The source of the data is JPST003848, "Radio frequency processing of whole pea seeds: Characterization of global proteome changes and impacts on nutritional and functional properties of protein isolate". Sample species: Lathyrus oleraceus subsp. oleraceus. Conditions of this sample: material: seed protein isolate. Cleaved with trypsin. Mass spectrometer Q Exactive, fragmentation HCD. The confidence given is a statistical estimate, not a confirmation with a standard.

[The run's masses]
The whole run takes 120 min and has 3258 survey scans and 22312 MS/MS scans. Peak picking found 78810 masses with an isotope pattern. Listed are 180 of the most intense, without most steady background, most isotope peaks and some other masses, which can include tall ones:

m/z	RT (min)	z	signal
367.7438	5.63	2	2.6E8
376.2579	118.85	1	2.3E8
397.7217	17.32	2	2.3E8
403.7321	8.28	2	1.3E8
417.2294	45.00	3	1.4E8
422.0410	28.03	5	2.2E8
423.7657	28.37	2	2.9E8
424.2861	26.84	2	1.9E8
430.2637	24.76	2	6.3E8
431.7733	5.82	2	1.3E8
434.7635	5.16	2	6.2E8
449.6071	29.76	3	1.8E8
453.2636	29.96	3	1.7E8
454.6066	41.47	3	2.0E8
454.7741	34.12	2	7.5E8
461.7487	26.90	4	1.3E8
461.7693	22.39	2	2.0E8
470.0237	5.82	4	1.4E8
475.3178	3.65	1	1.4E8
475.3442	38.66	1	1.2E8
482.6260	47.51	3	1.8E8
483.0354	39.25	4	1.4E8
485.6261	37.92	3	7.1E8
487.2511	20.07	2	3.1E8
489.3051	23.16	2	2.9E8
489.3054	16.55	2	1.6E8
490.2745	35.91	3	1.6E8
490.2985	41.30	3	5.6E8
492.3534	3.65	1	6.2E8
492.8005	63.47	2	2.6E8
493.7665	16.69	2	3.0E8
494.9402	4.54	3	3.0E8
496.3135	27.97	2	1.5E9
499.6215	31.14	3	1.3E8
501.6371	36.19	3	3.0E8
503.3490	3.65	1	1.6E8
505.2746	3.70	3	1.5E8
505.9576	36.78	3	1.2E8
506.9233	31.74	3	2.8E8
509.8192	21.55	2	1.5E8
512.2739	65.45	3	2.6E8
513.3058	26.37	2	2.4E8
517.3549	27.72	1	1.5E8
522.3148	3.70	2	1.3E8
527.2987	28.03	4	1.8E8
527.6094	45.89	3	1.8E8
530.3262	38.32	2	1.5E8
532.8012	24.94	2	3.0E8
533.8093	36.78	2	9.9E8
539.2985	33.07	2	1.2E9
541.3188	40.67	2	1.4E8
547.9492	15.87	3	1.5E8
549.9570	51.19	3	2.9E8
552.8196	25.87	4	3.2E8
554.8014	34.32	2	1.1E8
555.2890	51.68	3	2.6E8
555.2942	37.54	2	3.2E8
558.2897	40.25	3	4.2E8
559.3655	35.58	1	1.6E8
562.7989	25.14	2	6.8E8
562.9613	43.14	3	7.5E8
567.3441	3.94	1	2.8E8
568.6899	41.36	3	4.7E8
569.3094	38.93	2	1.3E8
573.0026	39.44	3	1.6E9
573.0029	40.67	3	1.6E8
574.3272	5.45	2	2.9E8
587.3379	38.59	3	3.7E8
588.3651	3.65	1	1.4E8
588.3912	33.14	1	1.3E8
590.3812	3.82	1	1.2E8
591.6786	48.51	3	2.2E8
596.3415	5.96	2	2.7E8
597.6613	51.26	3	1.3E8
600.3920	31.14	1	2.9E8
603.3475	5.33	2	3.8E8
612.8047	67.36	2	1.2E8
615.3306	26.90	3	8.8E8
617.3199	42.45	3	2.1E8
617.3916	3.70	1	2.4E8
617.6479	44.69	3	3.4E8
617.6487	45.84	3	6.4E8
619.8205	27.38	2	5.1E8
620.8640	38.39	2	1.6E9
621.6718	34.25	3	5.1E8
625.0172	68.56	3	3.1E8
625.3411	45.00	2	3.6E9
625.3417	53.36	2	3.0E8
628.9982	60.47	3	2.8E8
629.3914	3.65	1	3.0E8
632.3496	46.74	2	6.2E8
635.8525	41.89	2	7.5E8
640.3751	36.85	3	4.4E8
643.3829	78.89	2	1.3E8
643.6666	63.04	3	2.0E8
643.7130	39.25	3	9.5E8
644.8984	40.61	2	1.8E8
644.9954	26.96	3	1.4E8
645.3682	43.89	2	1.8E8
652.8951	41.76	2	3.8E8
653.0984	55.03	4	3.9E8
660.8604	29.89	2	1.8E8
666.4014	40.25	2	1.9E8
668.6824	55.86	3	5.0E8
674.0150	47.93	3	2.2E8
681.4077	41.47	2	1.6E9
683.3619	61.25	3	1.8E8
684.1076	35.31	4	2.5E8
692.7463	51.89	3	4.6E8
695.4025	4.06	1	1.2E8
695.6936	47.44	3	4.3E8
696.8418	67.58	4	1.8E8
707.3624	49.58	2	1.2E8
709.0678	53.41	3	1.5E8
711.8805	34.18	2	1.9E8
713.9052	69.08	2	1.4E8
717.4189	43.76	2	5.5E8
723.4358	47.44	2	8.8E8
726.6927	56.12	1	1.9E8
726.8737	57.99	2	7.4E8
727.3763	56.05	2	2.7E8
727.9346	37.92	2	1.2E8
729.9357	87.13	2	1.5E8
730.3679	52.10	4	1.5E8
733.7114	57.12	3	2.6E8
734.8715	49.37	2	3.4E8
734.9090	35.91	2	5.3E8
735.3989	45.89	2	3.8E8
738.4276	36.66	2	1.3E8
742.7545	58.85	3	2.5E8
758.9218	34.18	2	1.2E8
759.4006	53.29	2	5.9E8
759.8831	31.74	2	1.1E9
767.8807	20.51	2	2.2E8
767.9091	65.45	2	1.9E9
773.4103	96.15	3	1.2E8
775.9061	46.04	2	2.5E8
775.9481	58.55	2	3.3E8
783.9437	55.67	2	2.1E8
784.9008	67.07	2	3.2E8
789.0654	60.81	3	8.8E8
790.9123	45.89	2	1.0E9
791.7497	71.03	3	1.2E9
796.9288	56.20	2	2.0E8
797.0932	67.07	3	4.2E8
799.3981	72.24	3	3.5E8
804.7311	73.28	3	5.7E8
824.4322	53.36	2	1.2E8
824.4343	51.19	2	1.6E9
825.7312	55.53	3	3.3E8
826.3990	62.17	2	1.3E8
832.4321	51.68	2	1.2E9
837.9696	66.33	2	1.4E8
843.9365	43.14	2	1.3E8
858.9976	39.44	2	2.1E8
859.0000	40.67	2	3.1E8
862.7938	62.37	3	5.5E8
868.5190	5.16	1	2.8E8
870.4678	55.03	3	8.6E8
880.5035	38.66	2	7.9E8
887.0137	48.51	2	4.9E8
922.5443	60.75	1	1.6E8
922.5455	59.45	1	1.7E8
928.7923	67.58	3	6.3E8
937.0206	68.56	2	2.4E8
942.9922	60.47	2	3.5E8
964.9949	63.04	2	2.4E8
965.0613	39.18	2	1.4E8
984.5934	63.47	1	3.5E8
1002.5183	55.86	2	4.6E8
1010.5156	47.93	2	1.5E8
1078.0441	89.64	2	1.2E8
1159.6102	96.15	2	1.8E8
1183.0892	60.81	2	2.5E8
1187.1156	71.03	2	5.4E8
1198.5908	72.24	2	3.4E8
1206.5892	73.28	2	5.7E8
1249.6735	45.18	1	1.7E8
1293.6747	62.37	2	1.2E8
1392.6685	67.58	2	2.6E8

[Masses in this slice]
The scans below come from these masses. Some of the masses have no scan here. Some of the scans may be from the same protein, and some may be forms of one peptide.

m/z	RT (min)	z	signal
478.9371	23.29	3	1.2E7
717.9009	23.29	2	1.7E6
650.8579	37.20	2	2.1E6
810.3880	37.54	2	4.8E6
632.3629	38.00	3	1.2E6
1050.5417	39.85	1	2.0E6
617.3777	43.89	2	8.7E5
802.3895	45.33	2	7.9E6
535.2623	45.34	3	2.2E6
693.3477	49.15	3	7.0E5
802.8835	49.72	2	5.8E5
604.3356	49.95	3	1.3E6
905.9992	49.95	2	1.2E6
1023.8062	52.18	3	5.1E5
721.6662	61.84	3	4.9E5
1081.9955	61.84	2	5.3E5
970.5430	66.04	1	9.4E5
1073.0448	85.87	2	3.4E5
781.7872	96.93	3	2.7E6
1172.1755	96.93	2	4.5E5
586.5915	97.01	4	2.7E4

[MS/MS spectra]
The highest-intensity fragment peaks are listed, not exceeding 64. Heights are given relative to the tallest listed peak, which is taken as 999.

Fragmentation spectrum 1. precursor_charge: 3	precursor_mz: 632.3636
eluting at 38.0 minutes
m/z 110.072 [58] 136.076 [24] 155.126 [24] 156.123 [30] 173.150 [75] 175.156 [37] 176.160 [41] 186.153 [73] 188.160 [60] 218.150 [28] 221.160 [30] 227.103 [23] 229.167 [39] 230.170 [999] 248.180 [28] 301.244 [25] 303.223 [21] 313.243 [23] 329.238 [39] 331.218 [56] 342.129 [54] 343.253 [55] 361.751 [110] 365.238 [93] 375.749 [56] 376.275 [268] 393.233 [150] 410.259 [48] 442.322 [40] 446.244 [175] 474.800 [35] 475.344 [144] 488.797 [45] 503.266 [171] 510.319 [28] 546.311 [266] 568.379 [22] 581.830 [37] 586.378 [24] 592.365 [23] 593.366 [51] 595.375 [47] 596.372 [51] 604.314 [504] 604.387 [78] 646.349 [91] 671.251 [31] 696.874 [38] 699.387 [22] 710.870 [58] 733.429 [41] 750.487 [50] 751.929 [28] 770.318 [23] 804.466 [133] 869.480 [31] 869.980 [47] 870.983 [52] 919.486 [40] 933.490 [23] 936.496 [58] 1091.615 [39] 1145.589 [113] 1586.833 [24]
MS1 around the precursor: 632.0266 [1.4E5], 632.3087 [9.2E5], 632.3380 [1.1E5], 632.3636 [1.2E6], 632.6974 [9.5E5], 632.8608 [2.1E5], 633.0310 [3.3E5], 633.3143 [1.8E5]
ID: [+229.1629]-YK[+229.1629]PEDAEEVK[+229.1629], secure, 99%
From: Dienelactone hydrolase domain-containing protein (KIW84_041101, A0A9D4XAN3)
Peak identities: {"imm. Y": 136.076, "tag ion": 230.170, "int PED": 342.129, "a(1)": 365.238, "b(2)(2+)": 375.749, "y(1)": 376.275, "b(1)": 393.233, "y(2)": 475.344, "b(4)(2+)": 488.797, "b(5)(2+)": 546.311, "b(6)(2+)": 581.830, "y(3)-18": 586.378, "y(3)": 604.387, "b(7)(2+)": 646.349, "int PEDAEE": 671.251, "int K[+229.1629]PED": 699.387, "b(8)(2+)": 710.870, "y(4)": 733.429, "b(2)": 750.487, "y(9)(2+)": 751.929, "y(5)": 804.466, "y(6)": 919.486, "b(5)": 1091.615, "y(8)": 1145.589}

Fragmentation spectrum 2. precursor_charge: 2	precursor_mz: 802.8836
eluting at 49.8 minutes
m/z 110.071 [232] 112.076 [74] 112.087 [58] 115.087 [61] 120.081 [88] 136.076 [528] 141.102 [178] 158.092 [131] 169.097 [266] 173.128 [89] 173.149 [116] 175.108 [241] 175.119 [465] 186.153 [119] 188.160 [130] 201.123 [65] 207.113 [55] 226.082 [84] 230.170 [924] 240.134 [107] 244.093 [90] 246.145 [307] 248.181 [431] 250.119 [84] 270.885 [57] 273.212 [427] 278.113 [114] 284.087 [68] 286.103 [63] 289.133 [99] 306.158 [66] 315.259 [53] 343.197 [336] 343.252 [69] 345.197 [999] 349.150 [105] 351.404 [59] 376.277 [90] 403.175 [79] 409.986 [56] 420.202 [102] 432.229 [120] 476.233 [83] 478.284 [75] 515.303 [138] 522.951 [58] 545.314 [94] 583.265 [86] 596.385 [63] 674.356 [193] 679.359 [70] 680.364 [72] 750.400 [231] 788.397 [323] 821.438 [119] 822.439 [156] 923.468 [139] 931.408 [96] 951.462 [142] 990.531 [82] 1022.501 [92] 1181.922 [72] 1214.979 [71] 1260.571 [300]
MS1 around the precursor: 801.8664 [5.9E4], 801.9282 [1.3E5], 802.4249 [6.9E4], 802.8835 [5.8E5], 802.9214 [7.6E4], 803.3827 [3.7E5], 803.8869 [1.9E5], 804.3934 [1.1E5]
ID: [+229.1629]-N[+0.9840]SLENYAYNMR, secure, 99%
From: Heat shock protein hsp70 (hsp70, Q40980)
Peak identities: {"imm. R-17": 112.087, "imm. Y": 136.076, "y(1)-17": 158.092, "y(1)": 175.119, "tag ion": 230.170, "y(2)-17": 289.133, "y(2)": 306.158, "b(1)": 345.197, "int NYA": 349.150, "y(3)-17": 403.175, "y(3)": 420.202, "b(2)": 432.229, "b(3)": 545.314, "y(4)": 583.265, "b(4)": 674.356, "b(5)": 788.397, "a(6)": 923.468, "y(7)": 931.408, "b(6)": 951.462, "b(7)": 1022.501, "y(10)": 1260.571}

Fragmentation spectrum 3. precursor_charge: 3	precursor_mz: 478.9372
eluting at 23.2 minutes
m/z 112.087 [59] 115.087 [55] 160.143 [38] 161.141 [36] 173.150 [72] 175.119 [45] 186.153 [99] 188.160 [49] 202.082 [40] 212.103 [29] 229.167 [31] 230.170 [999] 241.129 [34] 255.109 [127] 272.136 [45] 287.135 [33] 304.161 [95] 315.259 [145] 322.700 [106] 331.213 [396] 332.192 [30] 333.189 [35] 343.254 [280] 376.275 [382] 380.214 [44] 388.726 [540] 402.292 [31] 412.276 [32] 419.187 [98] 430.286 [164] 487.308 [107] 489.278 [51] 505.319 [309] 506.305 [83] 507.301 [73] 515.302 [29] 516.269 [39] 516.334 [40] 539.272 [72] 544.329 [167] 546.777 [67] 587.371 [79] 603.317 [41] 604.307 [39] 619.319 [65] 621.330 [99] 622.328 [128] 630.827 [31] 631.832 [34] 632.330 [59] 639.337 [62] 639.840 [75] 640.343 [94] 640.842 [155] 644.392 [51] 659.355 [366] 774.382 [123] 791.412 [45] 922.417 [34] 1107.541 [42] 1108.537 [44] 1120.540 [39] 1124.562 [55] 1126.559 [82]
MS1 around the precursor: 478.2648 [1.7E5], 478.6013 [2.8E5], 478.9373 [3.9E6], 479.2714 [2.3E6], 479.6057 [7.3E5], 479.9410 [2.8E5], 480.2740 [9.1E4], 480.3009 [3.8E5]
ID: [+229.1629]-LSNDDREK[+229.1629], secure, 99%
From: Heat shock protein hsp70 (hsp70, Q40980)
Peak identities: {"imm. R-17": 112.087, "int SN": 202.082, "tag ion": 230.170, "int DR": 272.136, "a(1)": 315.259, "y(3)-17(2+)": 322.700, "y(3)(2+)": 331.213, "b(1)": 343.254, "y(1)": 376.275, "y(4)-17(2+)": 380.214, "y(4)(2+)": 388.726, "a(2)": 402.292, "b(2)-18": 412.276, "b(2)": 430.286, "y(2)-18": 487.308, "y(2)": 505.319, "a(3)": 516.334, "b(3)": 544.329, "y(7)(2+)": 546.777, "y(3)-17": 644.392, "b(4)": 659.355, "b(5)": 774.382}

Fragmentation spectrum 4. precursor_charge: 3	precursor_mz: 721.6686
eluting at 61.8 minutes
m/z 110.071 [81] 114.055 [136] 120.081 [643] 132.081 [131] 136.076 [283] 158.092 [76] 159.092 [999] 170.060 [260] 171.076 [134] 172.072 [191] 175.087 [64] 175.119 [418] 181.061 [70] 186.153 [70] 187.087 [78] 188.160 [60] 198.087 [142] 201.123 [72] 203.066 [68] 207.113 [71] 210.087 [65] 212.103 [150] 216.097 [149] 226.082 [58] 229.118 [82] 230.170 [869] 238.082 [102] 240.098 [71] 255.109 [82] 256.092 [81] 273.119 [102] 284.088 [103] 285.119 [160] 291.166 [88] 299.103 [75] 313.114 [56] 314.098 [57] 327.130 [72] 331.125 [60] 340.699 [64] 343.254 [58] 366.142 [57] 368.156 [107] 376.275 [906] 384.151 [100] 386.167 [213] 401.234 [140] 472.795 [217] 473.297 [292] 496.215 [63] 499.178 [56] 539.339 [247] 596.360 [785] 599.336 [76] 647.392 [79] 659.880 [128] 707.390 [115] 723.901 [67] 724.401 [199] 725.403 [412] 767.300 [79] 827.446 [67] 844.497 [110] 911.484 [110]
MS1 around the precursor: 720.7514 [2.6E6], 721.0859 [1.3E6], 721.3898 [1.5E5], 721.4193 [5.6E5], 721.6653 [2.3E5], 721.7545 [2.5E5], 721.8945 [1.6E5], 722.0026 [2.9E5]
ID: [+42.0106]-AGNTQDSSSQSFWEGYK[+229.1629], secure, 99%
From: Succinate dehydrogenase (KIW84_073334, A0A9D4VNJ4)
Peak identities: {"b(1)": 114.055, "imm. F": 120.081, "imm. Y": 136.076, "imm. W": 159.092, "b(2)": 171.076, "int GN": 172.072, "int NT-18": 198.087, "int DS": 203.066, "int NT": 216.097, "tag ion": 230.170, "int GNT-18": 255.109, "int GNT": 273.119, "b(3)": 285.119, "int QDS-18": 313.114, "int QDS": 331.125, "b(4)-18": 368.156, "y(1)": 376.275, "b(4)": 386.167, "b(5)-18": 496.215, "y(2)": 539.339, "y(3)": 596.360, "y(4)-18": 707.390, "y(4)": 725.403, "y(5)": 911.484}

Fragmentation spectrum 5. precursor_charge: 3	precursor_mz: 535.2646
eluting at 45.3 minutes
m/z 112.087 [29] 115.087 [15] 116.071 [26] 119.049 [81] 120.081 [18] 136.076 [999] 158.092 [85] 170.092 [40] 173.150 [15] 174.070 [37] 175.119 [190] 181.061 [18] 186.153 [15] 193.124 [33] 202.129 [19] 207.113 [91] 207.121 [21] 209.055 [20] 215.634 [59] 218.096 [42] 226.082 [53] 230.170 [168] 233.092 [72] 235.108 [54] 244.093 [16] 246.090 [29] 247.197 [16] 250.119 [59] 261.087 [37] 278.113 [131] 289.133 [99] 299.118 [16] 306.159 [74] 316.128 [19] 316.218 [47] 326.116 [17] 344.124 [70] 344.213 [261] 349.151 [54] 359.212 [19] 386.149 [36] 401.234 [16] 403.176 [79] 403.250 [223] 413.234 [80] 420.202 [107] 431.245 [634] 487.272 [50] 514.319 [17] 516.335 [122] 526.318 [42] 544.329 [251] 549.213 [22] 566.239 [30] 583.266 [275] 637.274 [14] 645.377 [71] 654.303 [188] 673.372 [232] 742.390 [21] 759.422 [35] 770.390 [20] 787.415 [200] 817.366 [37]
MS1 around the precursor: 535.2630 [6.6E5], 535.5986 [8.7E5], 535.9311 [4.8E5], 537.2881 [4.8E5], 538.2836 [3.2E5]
Relative to scan 2, this peptide measures about 0.98 Da lighter. Recurring here: that scan's y(1), y(2), y(3) and y(4). Moved by the same mass: that scan's b(1) to 344.213, b(2) to 431.245, b(3) to 544.329, b(4) to 673.372, b(5) to 787.415.
ID: [+229.1629]-NSLENYAYNMR, secure, 99%
From: Heat shock protein hsp70 (hsp70, Q40980)
Peak identities: {"imm. R-17": 112.087, "imm. Y": 136.076, "y(1)-17": 158.092, "y(1)": 175.119, "int YA-28": 207.113, "int NM-28": 218.096, "int EN-18": 226.082, "tag ion": 230.170, "int YA": 235.108, "int EN": 244.093, "int NM": 246.090, "int NY-28": 250.119, "int NY": 278.113, "y(2)-17": 289.133, "y(2)": 306.159, "a(1)": 316.218, "b(1)": 344.213, "int NYA": 349.151, "y(3)-17": 403.176, "a(2)": 403.250, "b(2)-18": 413.234, "y(3)": 420.202, "b(2)": 431.245, "a(3)": 516.335, "b(3)-18": 526.318, "b(3)": 544.329, "y(4)-17": 566.239, "y(4)": 583.266, "y(5)-17": 637.274, "a(4)": 645.377, "y(5)": 654.303, "b(4)": 673.372, "a(5)": 759.422, "b(5)-17": 770.390, "b(5)": 787.415, "y(6)": 817.366}

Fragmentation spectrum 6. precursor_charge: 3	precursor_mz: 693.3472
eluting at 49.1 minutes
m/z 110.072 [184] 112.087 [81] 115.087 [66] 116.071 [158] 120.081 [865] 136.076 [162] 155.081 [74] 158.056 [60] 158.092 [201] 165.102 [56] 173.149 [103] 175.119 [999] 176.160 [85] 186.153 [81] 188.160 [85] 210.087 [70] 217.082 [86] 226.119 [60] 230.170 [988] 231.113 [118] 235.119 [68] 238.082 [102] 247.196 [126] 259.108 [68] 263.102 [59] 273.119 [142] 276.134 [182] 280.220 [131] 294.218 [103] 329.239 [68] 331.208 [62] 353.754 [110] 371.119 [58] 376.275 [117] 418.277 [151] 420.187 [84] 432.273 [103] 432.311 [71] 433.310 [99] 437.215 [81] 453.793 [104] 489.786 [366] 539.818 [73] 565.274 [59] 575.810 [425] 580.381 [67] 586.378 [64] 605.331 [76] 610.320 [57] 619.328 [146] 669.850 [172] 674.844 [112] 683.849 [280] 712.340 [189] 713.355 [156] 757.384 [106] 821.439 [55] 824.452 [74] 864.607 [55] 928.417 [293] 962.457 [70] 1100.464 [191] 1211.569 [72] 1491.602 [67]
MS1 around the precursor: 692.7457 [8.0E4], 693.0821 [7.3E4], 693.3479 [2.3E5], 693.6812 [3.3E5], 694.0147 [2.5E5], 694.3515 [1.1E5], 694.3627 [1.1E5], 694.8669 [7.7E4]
ID: [+229.1629]-K[+229.1629]FEDGDSEFQFDR, secure, 99%
From: Phytocyanin domain-containing protein (KIW84_056788, A0A9D4X463)
Peak identities: {"imm. R-17": 112.087, "imm. F": 120.081, "y(1)-17": 158.092, "y(1)": 175.119, "int SE": 217.082, "tag ion": 230.170, "int FD": 263.102, "y(2)-17": 273.119, "int FQ": 276.134, "b(1)(2+)": 294.218, "y(3)-17": 420.187, "b(3)(2+)": 432.273, "y(3)": 437.215, "b(4)(2+)": 489.786, "y(4)": 565.274, "b(6)(2+)": 575.810, "b(7)-18(2+)": 610.320, "b(7)(2+)": 619.328, "b(8)-18(2+)": 674.844, "b(8)(2+)": 683.849, "y(5)": 712.340, "b(9)(2+)": 757.384, "y(7)": 928.417, "y(9)": 1100.464, "y(12)": 1491.602}

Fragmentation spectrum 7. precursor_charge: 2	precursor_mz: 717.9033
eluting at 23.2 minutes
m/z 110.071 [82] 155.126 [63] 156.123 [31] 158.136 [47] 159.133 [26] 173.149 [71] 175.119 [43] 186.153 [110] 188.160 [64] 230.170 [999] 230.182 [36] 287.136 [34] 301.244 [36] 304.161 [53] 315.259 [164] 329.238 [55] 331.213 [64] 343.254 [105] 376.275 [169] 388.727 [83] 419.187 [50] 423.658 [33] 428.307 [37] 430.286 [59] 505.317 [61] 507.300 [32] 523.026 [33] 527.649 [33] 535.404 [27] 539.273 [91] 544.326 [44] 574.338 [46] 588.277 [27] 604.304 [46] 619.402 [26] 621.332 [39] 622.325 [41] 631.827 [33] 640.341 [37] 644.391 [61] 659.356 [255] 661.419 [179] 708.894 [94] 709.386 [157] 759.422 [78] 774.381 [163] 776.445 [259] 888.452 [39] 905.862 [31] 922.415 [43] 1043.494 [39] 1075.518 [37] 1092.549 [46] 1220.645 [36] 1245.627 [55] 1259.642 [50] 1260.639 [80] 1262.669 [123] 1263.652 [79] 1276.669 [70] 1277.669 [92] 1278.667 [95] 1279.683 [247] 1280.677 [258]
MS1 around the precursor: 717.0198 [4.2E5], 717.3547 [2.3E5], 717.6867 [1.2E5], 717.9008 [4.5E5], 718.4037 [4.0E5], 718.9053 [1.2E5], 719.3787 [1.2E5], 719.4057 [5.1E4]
Same neutral mass as scan 3, at another charge and at about the same time. Shared peaks include scan 3's b(1), b(2), b(3), b(4), b(5), y(1), y(2) and y(4)(2+).
ID: [+229.1629]-LSNDDREK[+229.1629], secure, 99%
From: Heat shock protein hsp70 (hsp70, Q40980)
Peak identities: {"tag ion": 230.170, "a(1)": 315.259, "b(1)": 343.254, "y(1)": 376.275, "y(4)(2+)": 388.727, "b(2)": 430.286, "y(2)": 505.317, "b(3)": 544.326, "y(3)-17": 644.391, "b(4)": 659.356, "y(3)": 661.419, "precursor-18(2+)": 708.894, "precursor-17(2+)": 709.386, "y(4)-17": 759.422, "b(5)": 774.381, "y(4)": 776.445, "y(7)-17": 1075.518, "y(7)": 1092.549}

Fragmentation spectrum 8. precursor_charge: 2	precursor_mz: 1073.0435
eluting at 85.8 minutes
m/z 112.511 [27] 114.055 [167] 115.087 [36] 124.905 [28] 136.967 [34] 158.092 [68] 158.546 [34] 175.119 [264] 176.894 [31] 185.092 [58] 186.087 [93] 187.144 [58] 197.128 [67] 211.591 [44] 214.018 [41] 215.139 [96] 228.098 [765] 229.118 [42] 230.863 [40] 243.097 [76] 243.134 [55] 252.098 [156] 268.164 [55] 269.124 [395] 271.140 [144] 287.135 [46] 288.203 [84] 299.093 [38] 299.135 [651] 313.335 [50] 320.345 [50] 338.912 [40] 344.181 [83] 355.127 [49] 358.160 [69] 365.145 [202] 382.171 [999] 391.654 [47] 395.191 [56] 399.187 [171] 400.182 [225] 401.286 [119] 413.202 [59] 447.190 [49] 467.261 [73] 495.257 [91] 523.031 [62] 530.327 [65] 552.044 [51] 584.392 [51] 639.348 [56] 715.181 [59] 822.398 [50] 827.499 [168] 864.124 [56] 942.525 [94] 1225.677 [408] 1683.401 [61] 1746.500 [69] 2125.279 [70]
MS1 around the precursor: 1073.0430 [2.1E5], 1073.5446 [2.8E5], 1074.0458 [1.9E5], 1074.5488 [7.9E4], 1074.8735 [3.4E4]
ID: [+42.0106]-ANATLEDVPSVDLM[+15.9949]TELLR, probable, 90%
From: adenylate kinase (KIW84_042018, A0A9D5AS10)
Peak identities: {"b(1)": 114.055, "y(1)-17": 158.092, "y(1)": 175.119, "int PS": 185.092, "int NA": 186.087, "int TL-28": 187.144, "int VP": 197.128, "int TL": 215.139, "b(2)": 228.098, "int DL": 229.118, "int LE": 243.134, "int NAT-18": 269.124, "a(3)": 271.140, "int NAT": 287.135, "y(2)": 288.203, "b(3)": 299.135, "int TLE": 344.181, "int LED": 358.160, "b(4)-18": 382.171, "int DVPS": 399.187, "b(4)": 400.182, "y(3)": 401.286, "b(5)-18": 495.257, "y(4)": 530.327, "y(7)-64": 827.499, "y(8)-64": 942.525, "y(11)-64": 1225.677}

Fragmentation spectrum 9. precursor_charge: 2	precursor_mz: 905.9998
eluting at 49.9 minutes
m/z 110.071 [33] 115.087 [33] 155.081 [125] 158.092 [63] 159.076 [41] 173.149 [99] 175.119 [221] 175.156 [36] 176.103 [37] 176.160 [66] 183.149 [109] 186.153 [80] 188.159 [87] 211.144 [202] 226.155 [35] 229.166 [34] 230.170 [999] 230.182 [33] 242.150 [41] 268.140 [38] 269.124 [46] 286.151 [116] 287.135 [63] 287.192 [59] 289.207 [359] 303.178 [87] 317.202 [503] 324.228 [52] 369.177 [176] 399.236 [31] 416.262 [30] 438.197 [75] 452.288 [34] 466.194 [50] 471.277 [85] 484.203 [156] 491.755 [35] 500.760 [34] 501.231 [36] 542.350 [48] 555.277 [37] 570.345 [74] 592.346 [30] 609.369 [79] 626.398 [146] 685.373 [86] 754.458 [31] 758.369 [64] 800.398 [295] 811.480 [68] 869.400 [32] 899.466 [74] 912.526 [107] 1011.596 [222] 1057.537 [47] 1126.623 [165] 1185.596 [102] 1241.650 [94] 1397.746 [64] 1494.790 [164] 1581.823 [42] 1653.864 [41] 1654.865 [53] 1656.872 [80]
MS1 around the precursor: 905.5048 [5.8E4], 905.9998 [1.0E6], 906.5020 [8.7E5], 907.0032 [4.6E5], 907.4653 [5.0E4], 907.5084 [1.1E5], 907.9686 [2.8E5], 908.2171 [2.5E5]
ID: [+229.1629]-SPGVDDVTGQPLIQR, secure, 99%
From: adenylate kinase (KIW84_042018, A0A9D5AS10)
Peak identities: {"int PG": 155.081, "y(1)-17": 158.092, "int TG": 159.076, "y(1)": 175.119, "int PL-28": 183.149, "int PL": 211.144, "tag ion": 230.170, "int IQ": 242.150, "int TGQ-18": 269.124, "y(2)-17": 286.151, "int TGQ": 287.135, "a(1)": 289.207, "y(2)": 303.178, "b(1)": 317.202, "int PLI": 324.228, "int PGVD": 369.177, "y(3)-17": 399.236, "y(3)": 416.262, "int QPLI": 452.288, "b(3)": 471.277, "int PGVDD": 484.203, "a(4)": 542.350, "b(4)": 570.345, "y(5)-17": 609.369, "y(5)": 626.398, "b(5)": 685.373, "y(6)": 754.458, "b(6)": 800.398, "y(7)": 811.480, "b(7)": 899.466, "y(8)": 912.526, "y(9)": 1011.596, "b(9)": 1057.537, "y(10)": 1126.623, "b(10)": 1185.596, "y(11)": 1241.650, "y(13)": 1397.746, "y(14)": 1494.790}

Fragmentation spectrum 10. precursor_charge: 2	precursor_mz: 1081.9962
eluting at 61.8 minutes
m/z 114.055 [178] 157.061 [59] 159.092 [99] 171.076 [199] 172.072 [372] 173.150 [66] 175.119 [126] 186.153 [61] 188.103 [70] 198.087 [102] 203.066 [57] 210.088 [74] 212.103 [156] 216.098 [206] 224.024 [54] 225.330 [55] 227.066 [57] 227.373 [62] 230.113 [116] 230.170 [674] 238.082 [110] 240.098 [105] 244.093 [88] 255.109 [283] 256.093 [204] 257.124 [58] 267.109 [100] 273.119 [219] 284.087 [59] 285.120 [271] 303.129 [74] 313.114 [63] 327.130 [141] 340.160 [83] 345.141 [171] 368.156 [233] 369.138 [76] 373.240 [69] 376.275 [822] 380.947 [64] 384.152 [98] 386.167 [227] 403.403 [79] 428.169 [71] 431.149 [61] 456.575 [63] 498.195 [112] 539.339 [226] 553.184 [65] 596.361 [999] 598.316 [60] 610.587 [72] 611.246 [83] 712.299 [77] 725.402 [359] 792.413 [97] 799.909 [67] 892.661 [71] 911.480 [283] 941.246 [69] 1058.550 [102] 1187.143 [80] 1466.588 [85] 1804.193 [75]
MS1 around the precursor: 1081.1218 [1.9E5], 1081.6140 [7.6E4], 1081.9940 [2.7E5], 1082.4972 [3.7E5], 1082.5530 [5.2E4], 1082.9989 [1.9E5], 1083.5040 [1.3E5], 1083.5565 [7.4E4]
The same neutral mass as scan 4, in a different charge state and at about the same time. Shared peaks include scan 4's b(2), b(3), b(4), y(1), y(2), y(3), y(4) and y(5).
ID: [+42.0106]-AGNTQDSSSQSFWEGYK[+229.1629], secure, 99%
From: Succinate dehydrogenase (KIW84_073334, A0A9D4VNJ4)
Peak identities: {"b(1)": 114.055, "imm. W": 159.092, "b(2)": 171.076, "int GN": 172.072, "int NT-28": 188.103, "int NT-18": 198.087, "int DS": 203.066, "int TQ-18": 212.103, "int NT": 216.098, "int TQ": 230.113, "tag ion": 230.170, "int QD": 244.093, "int GNT-18": 255.109, "a(3)": 257.124, "b(3)-18": 267.109, "int GNT": 273.119, "b(3)": 285.120, "int SSQ": 303.129, "int TQD-18": 327.130, "int TQD": 345.141, "b(4)-18": 368.156, "b(4)-17": 369.138, "y(1)": 376.275, "b(4)": 386.167, "y(2)": 539.339, "y(3)": 596.361, "b(6)-18": 611.246, "y(4)": 725.402, "y(5)": 911.480, "y(6)": 1058.550}

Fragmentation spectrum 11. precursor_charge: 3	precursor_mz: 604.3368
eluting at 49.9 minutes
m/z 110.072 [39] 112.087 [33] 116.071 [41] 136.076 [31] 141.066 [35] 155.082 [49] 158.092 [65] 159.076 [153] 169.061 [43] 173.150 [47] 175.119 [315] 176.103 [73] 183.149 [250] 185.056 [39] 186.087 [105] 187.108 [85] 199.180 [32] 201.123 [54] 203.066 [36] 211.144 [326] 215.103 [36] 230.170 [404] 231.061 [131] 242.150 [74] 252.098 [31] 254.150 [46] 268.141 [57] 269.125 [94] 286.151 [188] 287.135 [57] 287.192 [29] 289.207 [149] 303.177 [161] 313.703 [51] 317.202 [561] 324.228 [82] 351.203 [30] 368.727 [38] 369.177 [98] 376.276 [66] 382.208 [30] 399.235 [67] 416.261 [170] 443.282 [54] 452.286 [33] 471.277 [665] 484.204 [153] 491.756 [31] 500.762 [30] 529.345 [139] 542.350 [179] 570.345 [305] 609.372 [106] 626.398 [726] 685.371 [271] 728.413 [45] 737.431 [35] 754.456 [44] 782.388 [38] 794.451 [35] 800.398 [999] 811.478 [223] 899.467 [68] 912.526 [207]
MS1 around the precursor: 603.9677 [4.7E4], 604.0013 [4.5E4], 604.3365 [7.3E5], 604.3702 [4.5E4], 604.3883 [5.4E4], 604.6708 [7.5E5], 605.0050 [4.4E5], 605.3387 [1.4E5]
The same neutral mass as scan 9, in a different charge state and at about the same time. The peaks in common include that scan's b(7), y(1), y(2), y(3), y(5), y(6), y(7) and y(8).
ID: [+229.1629]-SPGVDDVTGQPLIQR, secure, 99%
From: adenylate kinase (KIW84_042018, A0A9D5AS10)
Peak identities: {"imm. R-17": 112.087, "int TG-18": 141.066, "int PG": 155.082, "y(1)-17": 158.092, "int TG": 159.076, "y(1)": 175.119, "int PL-28": 183.149, "int GQ": 186.087, "int VD-28": 187.108, "int VT": 201.123, "int DD-28": 203.066, "int PL": 211.144, "int VD": 215.103, "tag ion": 230.170, "int DD": 231.061, "int IQ": 242.150, "int PGV": 254.150, "int TGQ-18": 269.125, "y(2)-17": 286.151, "int TGQ": 287.135, "a(1)": 289.207, "y(2)": 303.177, "y(5)(2+)": 313.703, "b(1)": 317.202, "int PLI": 324.228, "int PGVD": 369.177, "y(3)-17": 399.235, "y(3)": 416.261, "a(3)": 443.282, "int QPLI": 452.286, "b(3)": 471.277, "int PGVDD": 484.204, "y(4)": 529.345, "a(4)": 542.350, "b(4)": 570.345, "y(5)-17": 609.372, "y(5)": 626.398, "b(5)": 685.371, "y(6)-17": 737.431, "y(6)": 754.456, "b(6)-18": 782.388, "y(7)-17": 794.451, "b(6)": 800.398, "y(7)": 811.478, "b(7)": 899.467, "y(8)": 912.526}

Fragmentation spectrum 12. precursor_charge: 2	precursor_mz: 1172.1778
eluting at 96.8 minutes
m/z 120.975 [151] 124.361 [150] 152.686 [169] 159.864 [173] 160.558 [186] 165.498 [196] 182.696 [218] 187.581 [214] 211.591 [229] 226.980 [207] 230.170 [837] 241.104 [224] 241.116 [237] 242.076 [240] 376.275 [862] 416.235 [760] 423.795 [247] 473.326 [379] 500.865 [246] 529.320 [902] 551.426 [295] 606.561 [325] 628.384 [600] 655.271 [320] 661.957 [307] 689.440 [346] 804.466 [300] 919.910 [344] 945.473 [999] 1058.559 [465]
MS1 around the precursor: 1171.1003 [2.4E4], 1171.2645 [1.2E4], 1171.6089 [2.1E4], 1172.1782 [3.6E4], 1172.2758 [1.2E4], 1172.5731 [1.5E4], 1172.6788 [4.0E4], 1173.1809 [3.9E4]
ID: [+229.1629]-GELVSDDLVVGIIDEAIK[+229.1629], probable, 90%
From: adenylate kinase (KIW84_042018, A0A9D5AS10)
Peak identities: {"tag ion": 230.170, "y(1)": 376.275, "b(2)": 416.235, "b(3)": 529.320, "b(4)": 628.384, "y(4)": 689.440, "y(5)": 804.466, "b(7)": 945.473, "b(8)": 1058.559}

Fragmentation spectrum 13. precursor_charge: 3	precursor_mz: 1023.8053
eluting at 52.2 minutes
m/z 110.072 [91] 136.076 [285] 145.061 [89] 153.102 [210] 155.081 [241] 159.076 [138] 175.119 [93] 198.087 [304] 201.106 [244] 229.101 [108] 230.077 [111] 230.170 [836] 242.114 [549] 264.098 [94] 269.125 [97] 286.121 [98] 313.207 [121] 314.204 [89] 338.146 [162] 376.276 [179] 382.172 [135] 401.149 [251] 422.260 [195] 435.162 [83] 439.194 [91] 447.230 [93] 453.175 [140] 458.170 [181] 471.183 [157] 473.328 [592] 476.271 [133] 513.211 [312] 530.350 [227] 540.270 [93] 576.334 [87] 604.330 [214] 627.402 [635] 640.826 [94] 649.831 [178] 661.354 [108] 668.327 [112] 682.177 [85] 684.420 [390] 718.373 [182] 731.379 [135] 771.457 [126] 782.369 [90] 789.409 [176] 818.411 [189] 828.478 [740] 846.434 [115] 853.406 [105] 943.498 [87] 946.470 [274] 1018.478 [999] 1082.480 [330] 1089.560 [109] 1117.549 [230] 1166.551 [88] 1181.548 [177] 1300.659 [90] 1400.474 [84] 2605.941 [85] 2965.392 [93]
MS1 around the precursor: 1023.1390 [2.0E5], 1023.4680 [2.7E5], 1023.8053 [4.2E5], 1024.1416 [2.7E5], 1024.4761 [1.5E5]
ID: [+229.1629]-M[+15.9949]YQGGAGGDVPMGDGMPGGGSN[+0.9840]GSGPGPK[+229.1629] selected as M+2, probable, 90%
From: Heat shock protein hsp70 (hsp70, Q40980)
Peak identities: {"imm. Y": 136.076, "int GGD": 230.077, "tag ion": 230.170, "int SGP": 242.114, "int PGGG": 269.125, "int PMG": 286.121, "y(4)(2+)": 314.204, "y(1)": 376.276, "int PMGD": 401.149, "int PMGDG": 458.170, "int PGGGSN[+0.9840]": 471.183, "y(2)": 473.328, "b(2)-64": 476.271, "y(3)": 530.350, "b(2)": 540.270, "b(3)-64": 604.330, "y(4)": 627.402, "y(13)-18(2+)": 640.826, "y(13)(2+)": 649.831, "b(4)-64": 661.354, "b(3)": 668.327, "y(5)": 684.420, "b(5)-64": 718.373, "y(6)": 771.457, "b(5)": 782.369, "b(6)-64": 789.409, "y(7)": 828.478, "b(7)-64": 846.434, "b(6)": 853.406, "y(8)": 943.498, "b(9)-64": 1018.478, "b(9)": 1082.480, "b(10)-64": 1117.549, "b(10)": 1181.548}

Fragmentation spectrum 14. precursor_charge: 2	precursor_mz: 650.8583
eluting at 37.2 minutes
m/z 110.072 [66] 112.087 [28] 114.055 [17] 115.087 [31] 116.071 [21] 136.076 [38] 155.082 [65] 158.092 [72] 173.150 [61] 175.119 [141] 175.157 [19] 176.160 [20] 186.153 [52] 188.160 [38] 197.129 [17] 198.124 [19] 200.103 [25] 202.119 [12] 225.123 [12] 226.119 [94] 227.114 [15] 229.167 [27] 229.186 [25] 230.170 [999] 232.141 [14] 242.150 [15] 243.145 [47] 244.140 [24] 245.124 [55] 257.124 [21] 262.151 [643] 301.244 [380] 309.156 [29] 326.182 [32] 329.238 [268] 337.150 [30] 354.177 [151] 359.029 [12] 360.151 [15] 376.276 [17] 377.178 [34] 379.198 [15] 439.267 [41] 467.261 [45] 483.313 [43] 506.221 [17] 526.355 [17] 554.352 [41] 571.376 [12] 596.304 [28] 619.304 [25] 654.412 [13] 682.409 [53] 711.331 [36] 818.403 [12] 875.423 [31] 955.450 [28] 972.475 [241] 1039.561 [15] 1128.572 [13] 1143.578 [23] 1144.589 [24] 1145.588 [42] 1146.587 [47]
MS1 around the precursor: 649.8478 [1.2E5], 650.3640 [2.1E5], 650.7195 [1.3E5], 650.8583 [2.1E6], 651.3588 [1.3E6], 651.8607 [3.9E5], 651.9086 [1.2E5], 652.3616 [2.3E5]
ID: [+229.1629]-VPGAQLEDSR, secure, 99%
From: T-complex protein 1 subunit gamma (KIW84_013250, A0A9D5BJK4)
Peak identities: {"imm. R-17": 112.087, "int PG": 155.082, "y(1)-17": 158.092, "y(1)": 175.119, "int AQ": 200.103, "int PGA": 226.119, "tag ion": 230.170, "int QL": 242.150, "y(2)-18": 244.140, "y(2)-17": 245.124, "int GAQ": 257.124, "y(2)": 262.151, "a(1)": 301.244, "b(1)": 329.238, "int PGAQ": 354.177, "y(3)-17": 360.151, "y(3)": 377.178, "int PGAQL": 467.261, "b(3)": 483.313, "y(4)": 506.221, "a(4)": 526.355, "b(4)": 554.352, "int PGAQLE": 596.304, "y(5)": 619.304, "a(5)": 654.412, "b(5)": 682.409, "y(7)": 818.403, "y(8)": 875.423, "y(9)-17": 955.450, "y(9)": 972.475, "b(8)": 1039.561}

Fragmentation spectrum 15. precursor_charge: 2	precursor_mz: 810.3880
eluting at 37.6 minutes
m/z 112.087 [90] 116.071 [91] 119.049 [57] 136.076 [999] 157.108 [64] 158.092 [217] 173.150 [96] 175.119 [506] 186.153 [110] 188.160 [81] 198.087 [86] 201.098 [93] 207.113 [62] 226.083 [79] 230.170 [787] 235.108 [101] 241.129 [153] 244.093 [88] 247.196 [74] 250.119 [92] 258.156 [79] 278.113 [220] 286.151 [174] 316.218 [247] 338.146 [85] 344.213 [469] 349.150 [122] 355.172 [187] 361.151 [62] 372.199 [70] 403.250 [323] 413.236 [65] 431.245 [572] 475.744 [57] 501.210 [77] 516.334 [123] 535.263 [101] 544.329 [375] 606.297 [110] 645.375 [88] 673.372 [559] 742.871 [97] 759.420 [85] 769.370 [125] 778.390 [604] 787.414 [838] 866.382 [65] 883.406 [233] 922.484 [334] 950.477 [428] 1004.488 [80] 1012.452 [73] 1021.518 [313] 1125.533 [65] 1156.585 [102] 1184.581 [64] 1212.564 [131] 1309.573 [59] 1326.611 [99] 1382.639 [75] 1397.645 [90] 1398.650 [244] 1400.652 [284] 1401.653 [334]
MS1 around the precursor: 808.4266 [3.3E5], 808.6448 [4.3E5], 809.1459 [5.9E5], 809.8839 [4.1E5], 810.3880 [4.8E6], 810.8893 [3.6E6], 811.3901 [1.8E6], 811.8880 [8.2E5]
Relative to scan 5, this peptide measures about 15.99 Da heavier. The peaks in common include that scan's b(1), b(2), b(3), b(4), b(5) and y(1).
ID: [+229.1629]-NSLENYAYNM[+15.9949]R, secure, 99%
From: Heat shock protein hsp70 (hsp70, Q40980)
Peak identities: {"imm. R-17": 112.087, "imm. Y": 136.076, "y(1)-18": 157.108, "y(1)-17": 158.092, "y(1)": 175.119, "int YA-28": 207.113, "int EN-18": 226.083, "tag ion": 230.170, "int YA": 235.108, "int EN": 244.093, "int NY-28": 250.119, "y(2)-64": 258.156, "int NY": 278.113, "a(1)": 316.218, "b(1)": 344.213, "int NYA": 349.150, "y(3)-64": 372.199, "a(2)": 403.250, "b(2)-18": 413.236, "b(2)": 431.245, "a(3)": 516.334, "y(4)-64": 535.263, "b(3)": 544.329, "y(5)-64": 606.297, "a(4)": 645.375, "b(4)": 673.372, "a(5)": 759.420, "precursor-64(2+)": 778.390, "b(5)": 787.414, "y(7)-64": 883.406, "a(6)": 922.484, "b(6)": 950.477, "b(7)-17": 1004.488, "y(8)-64": 1012.452, "b(7)": 1021.518, "y(9)-64": 1125.533, "a(8)": 1156.585, "b(8)": 1184.581, "y(10)-64": 1212.564}

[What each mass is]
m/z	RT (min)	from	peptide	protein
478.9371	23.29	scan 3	[+229.1629]-LSNDDREK[+229.1629]	hsp70
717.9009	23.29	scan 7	[+229.1629]-LSNDDREK[+229.1629]	hsp70
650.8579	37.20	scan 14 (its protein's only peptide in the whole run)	[+229.1629]-VPGAQLEDSR	T-complex protein 1 subunit gamma (A0A9D5BJK4) (rests on one peptide)
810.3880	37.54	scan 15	[+229.1629]-NSLENYAYNM[+15.9949]R	hsp70
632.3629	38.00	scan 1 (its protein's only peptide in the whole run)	[+229.1629]-YK[+229.1629]PEDAEEVK[+229.1629]	Dienelactone hydrolase domain-containing protein (A0A9D4XAN3) (rests on one peptide)
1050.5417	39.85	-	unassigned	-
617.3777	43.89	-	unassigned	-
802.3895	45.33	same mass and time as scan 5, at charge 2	[+229.1629]-NSLENYAYNMR	hsp70
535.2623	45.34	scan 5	[+229.1629]-NSLENYAYNMR	hsp70
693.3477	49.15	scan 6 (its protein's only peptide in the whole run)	[+229.1629]-K[+229.1629]FEDGDSEFQFDR	Phytocyanin domain-containing protein (A0A9D4X463) (rests on one peptide)
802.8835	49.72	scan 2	[+229.1629]-N[+0.9840]SLENYAYNMR	hsp70
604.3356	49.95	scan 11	[+229.1629]-SPGVDDVTGQPLIQR	adenylate kinase (A0A9D5AS10)
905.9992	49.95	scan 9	[+229.1629]-SPGVDDVTGQPLIQR	adenylate kinase (A0A9D5AS10)
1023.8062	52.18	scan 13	[+229.1629]-M[+15.9949]YQGGAGGDVPMGDGMPGGGSN[+0.9840]GSGPGPK[+229.1629] selected as M+2	hsp70
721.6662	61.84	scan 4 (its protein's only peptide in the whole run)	[+42.0106]-AGNTQDSSSQSFWEGYK[+229.1629]	Succinate dehydrogenase (A0A9D4VNJ4) (rests on one peptide)
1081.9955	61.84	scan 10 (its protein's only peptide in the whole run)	[+42.0106]-AGNTQDSSSQSFWEGYK[+229.1629]	Succinate dehydrogenase (A0A9D4VNJ4) (rests on one peptide)
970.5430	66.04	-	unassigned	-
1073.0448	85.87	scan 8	[+42.0106]-ANATLEDVPSVDLM[+15.9949]TELLR	adenylate kinase (A0A9D5AS10)
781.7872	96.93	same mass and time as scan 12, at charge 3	[+229.1629]-GELVSDDLVVGIIDEAIK[+229.1629]	adenylate kinase (A0A9D5AS10)
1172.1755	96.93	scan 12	[+229.1629]-GELVSDDLVVGIIDEAIK[+229.1629]	adenylate kinase (A0A9D5AS10)
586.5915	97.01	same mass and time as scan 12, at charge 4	[+229.1629]-GELVSDDLVVGIIDEAIK[+229.1629]	adenylate kinase (A0A9D5AS10)

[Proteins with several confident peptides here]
- Scans 2, 3, 5, 7, 13 and 15: 3 peptides of Heat shock protein hsp70 (hsp70, Q40980). These scans cover residues 545-555, 567-574 and 615-643 of its 648 residues.
- Scans 8, 9, 11 and 12: 3 peptides of adenylate kinase (KIW84_042018, A0A9D5AS10). These scans cover residues 2-20, 85-102 and 175-189 of its 243 residues.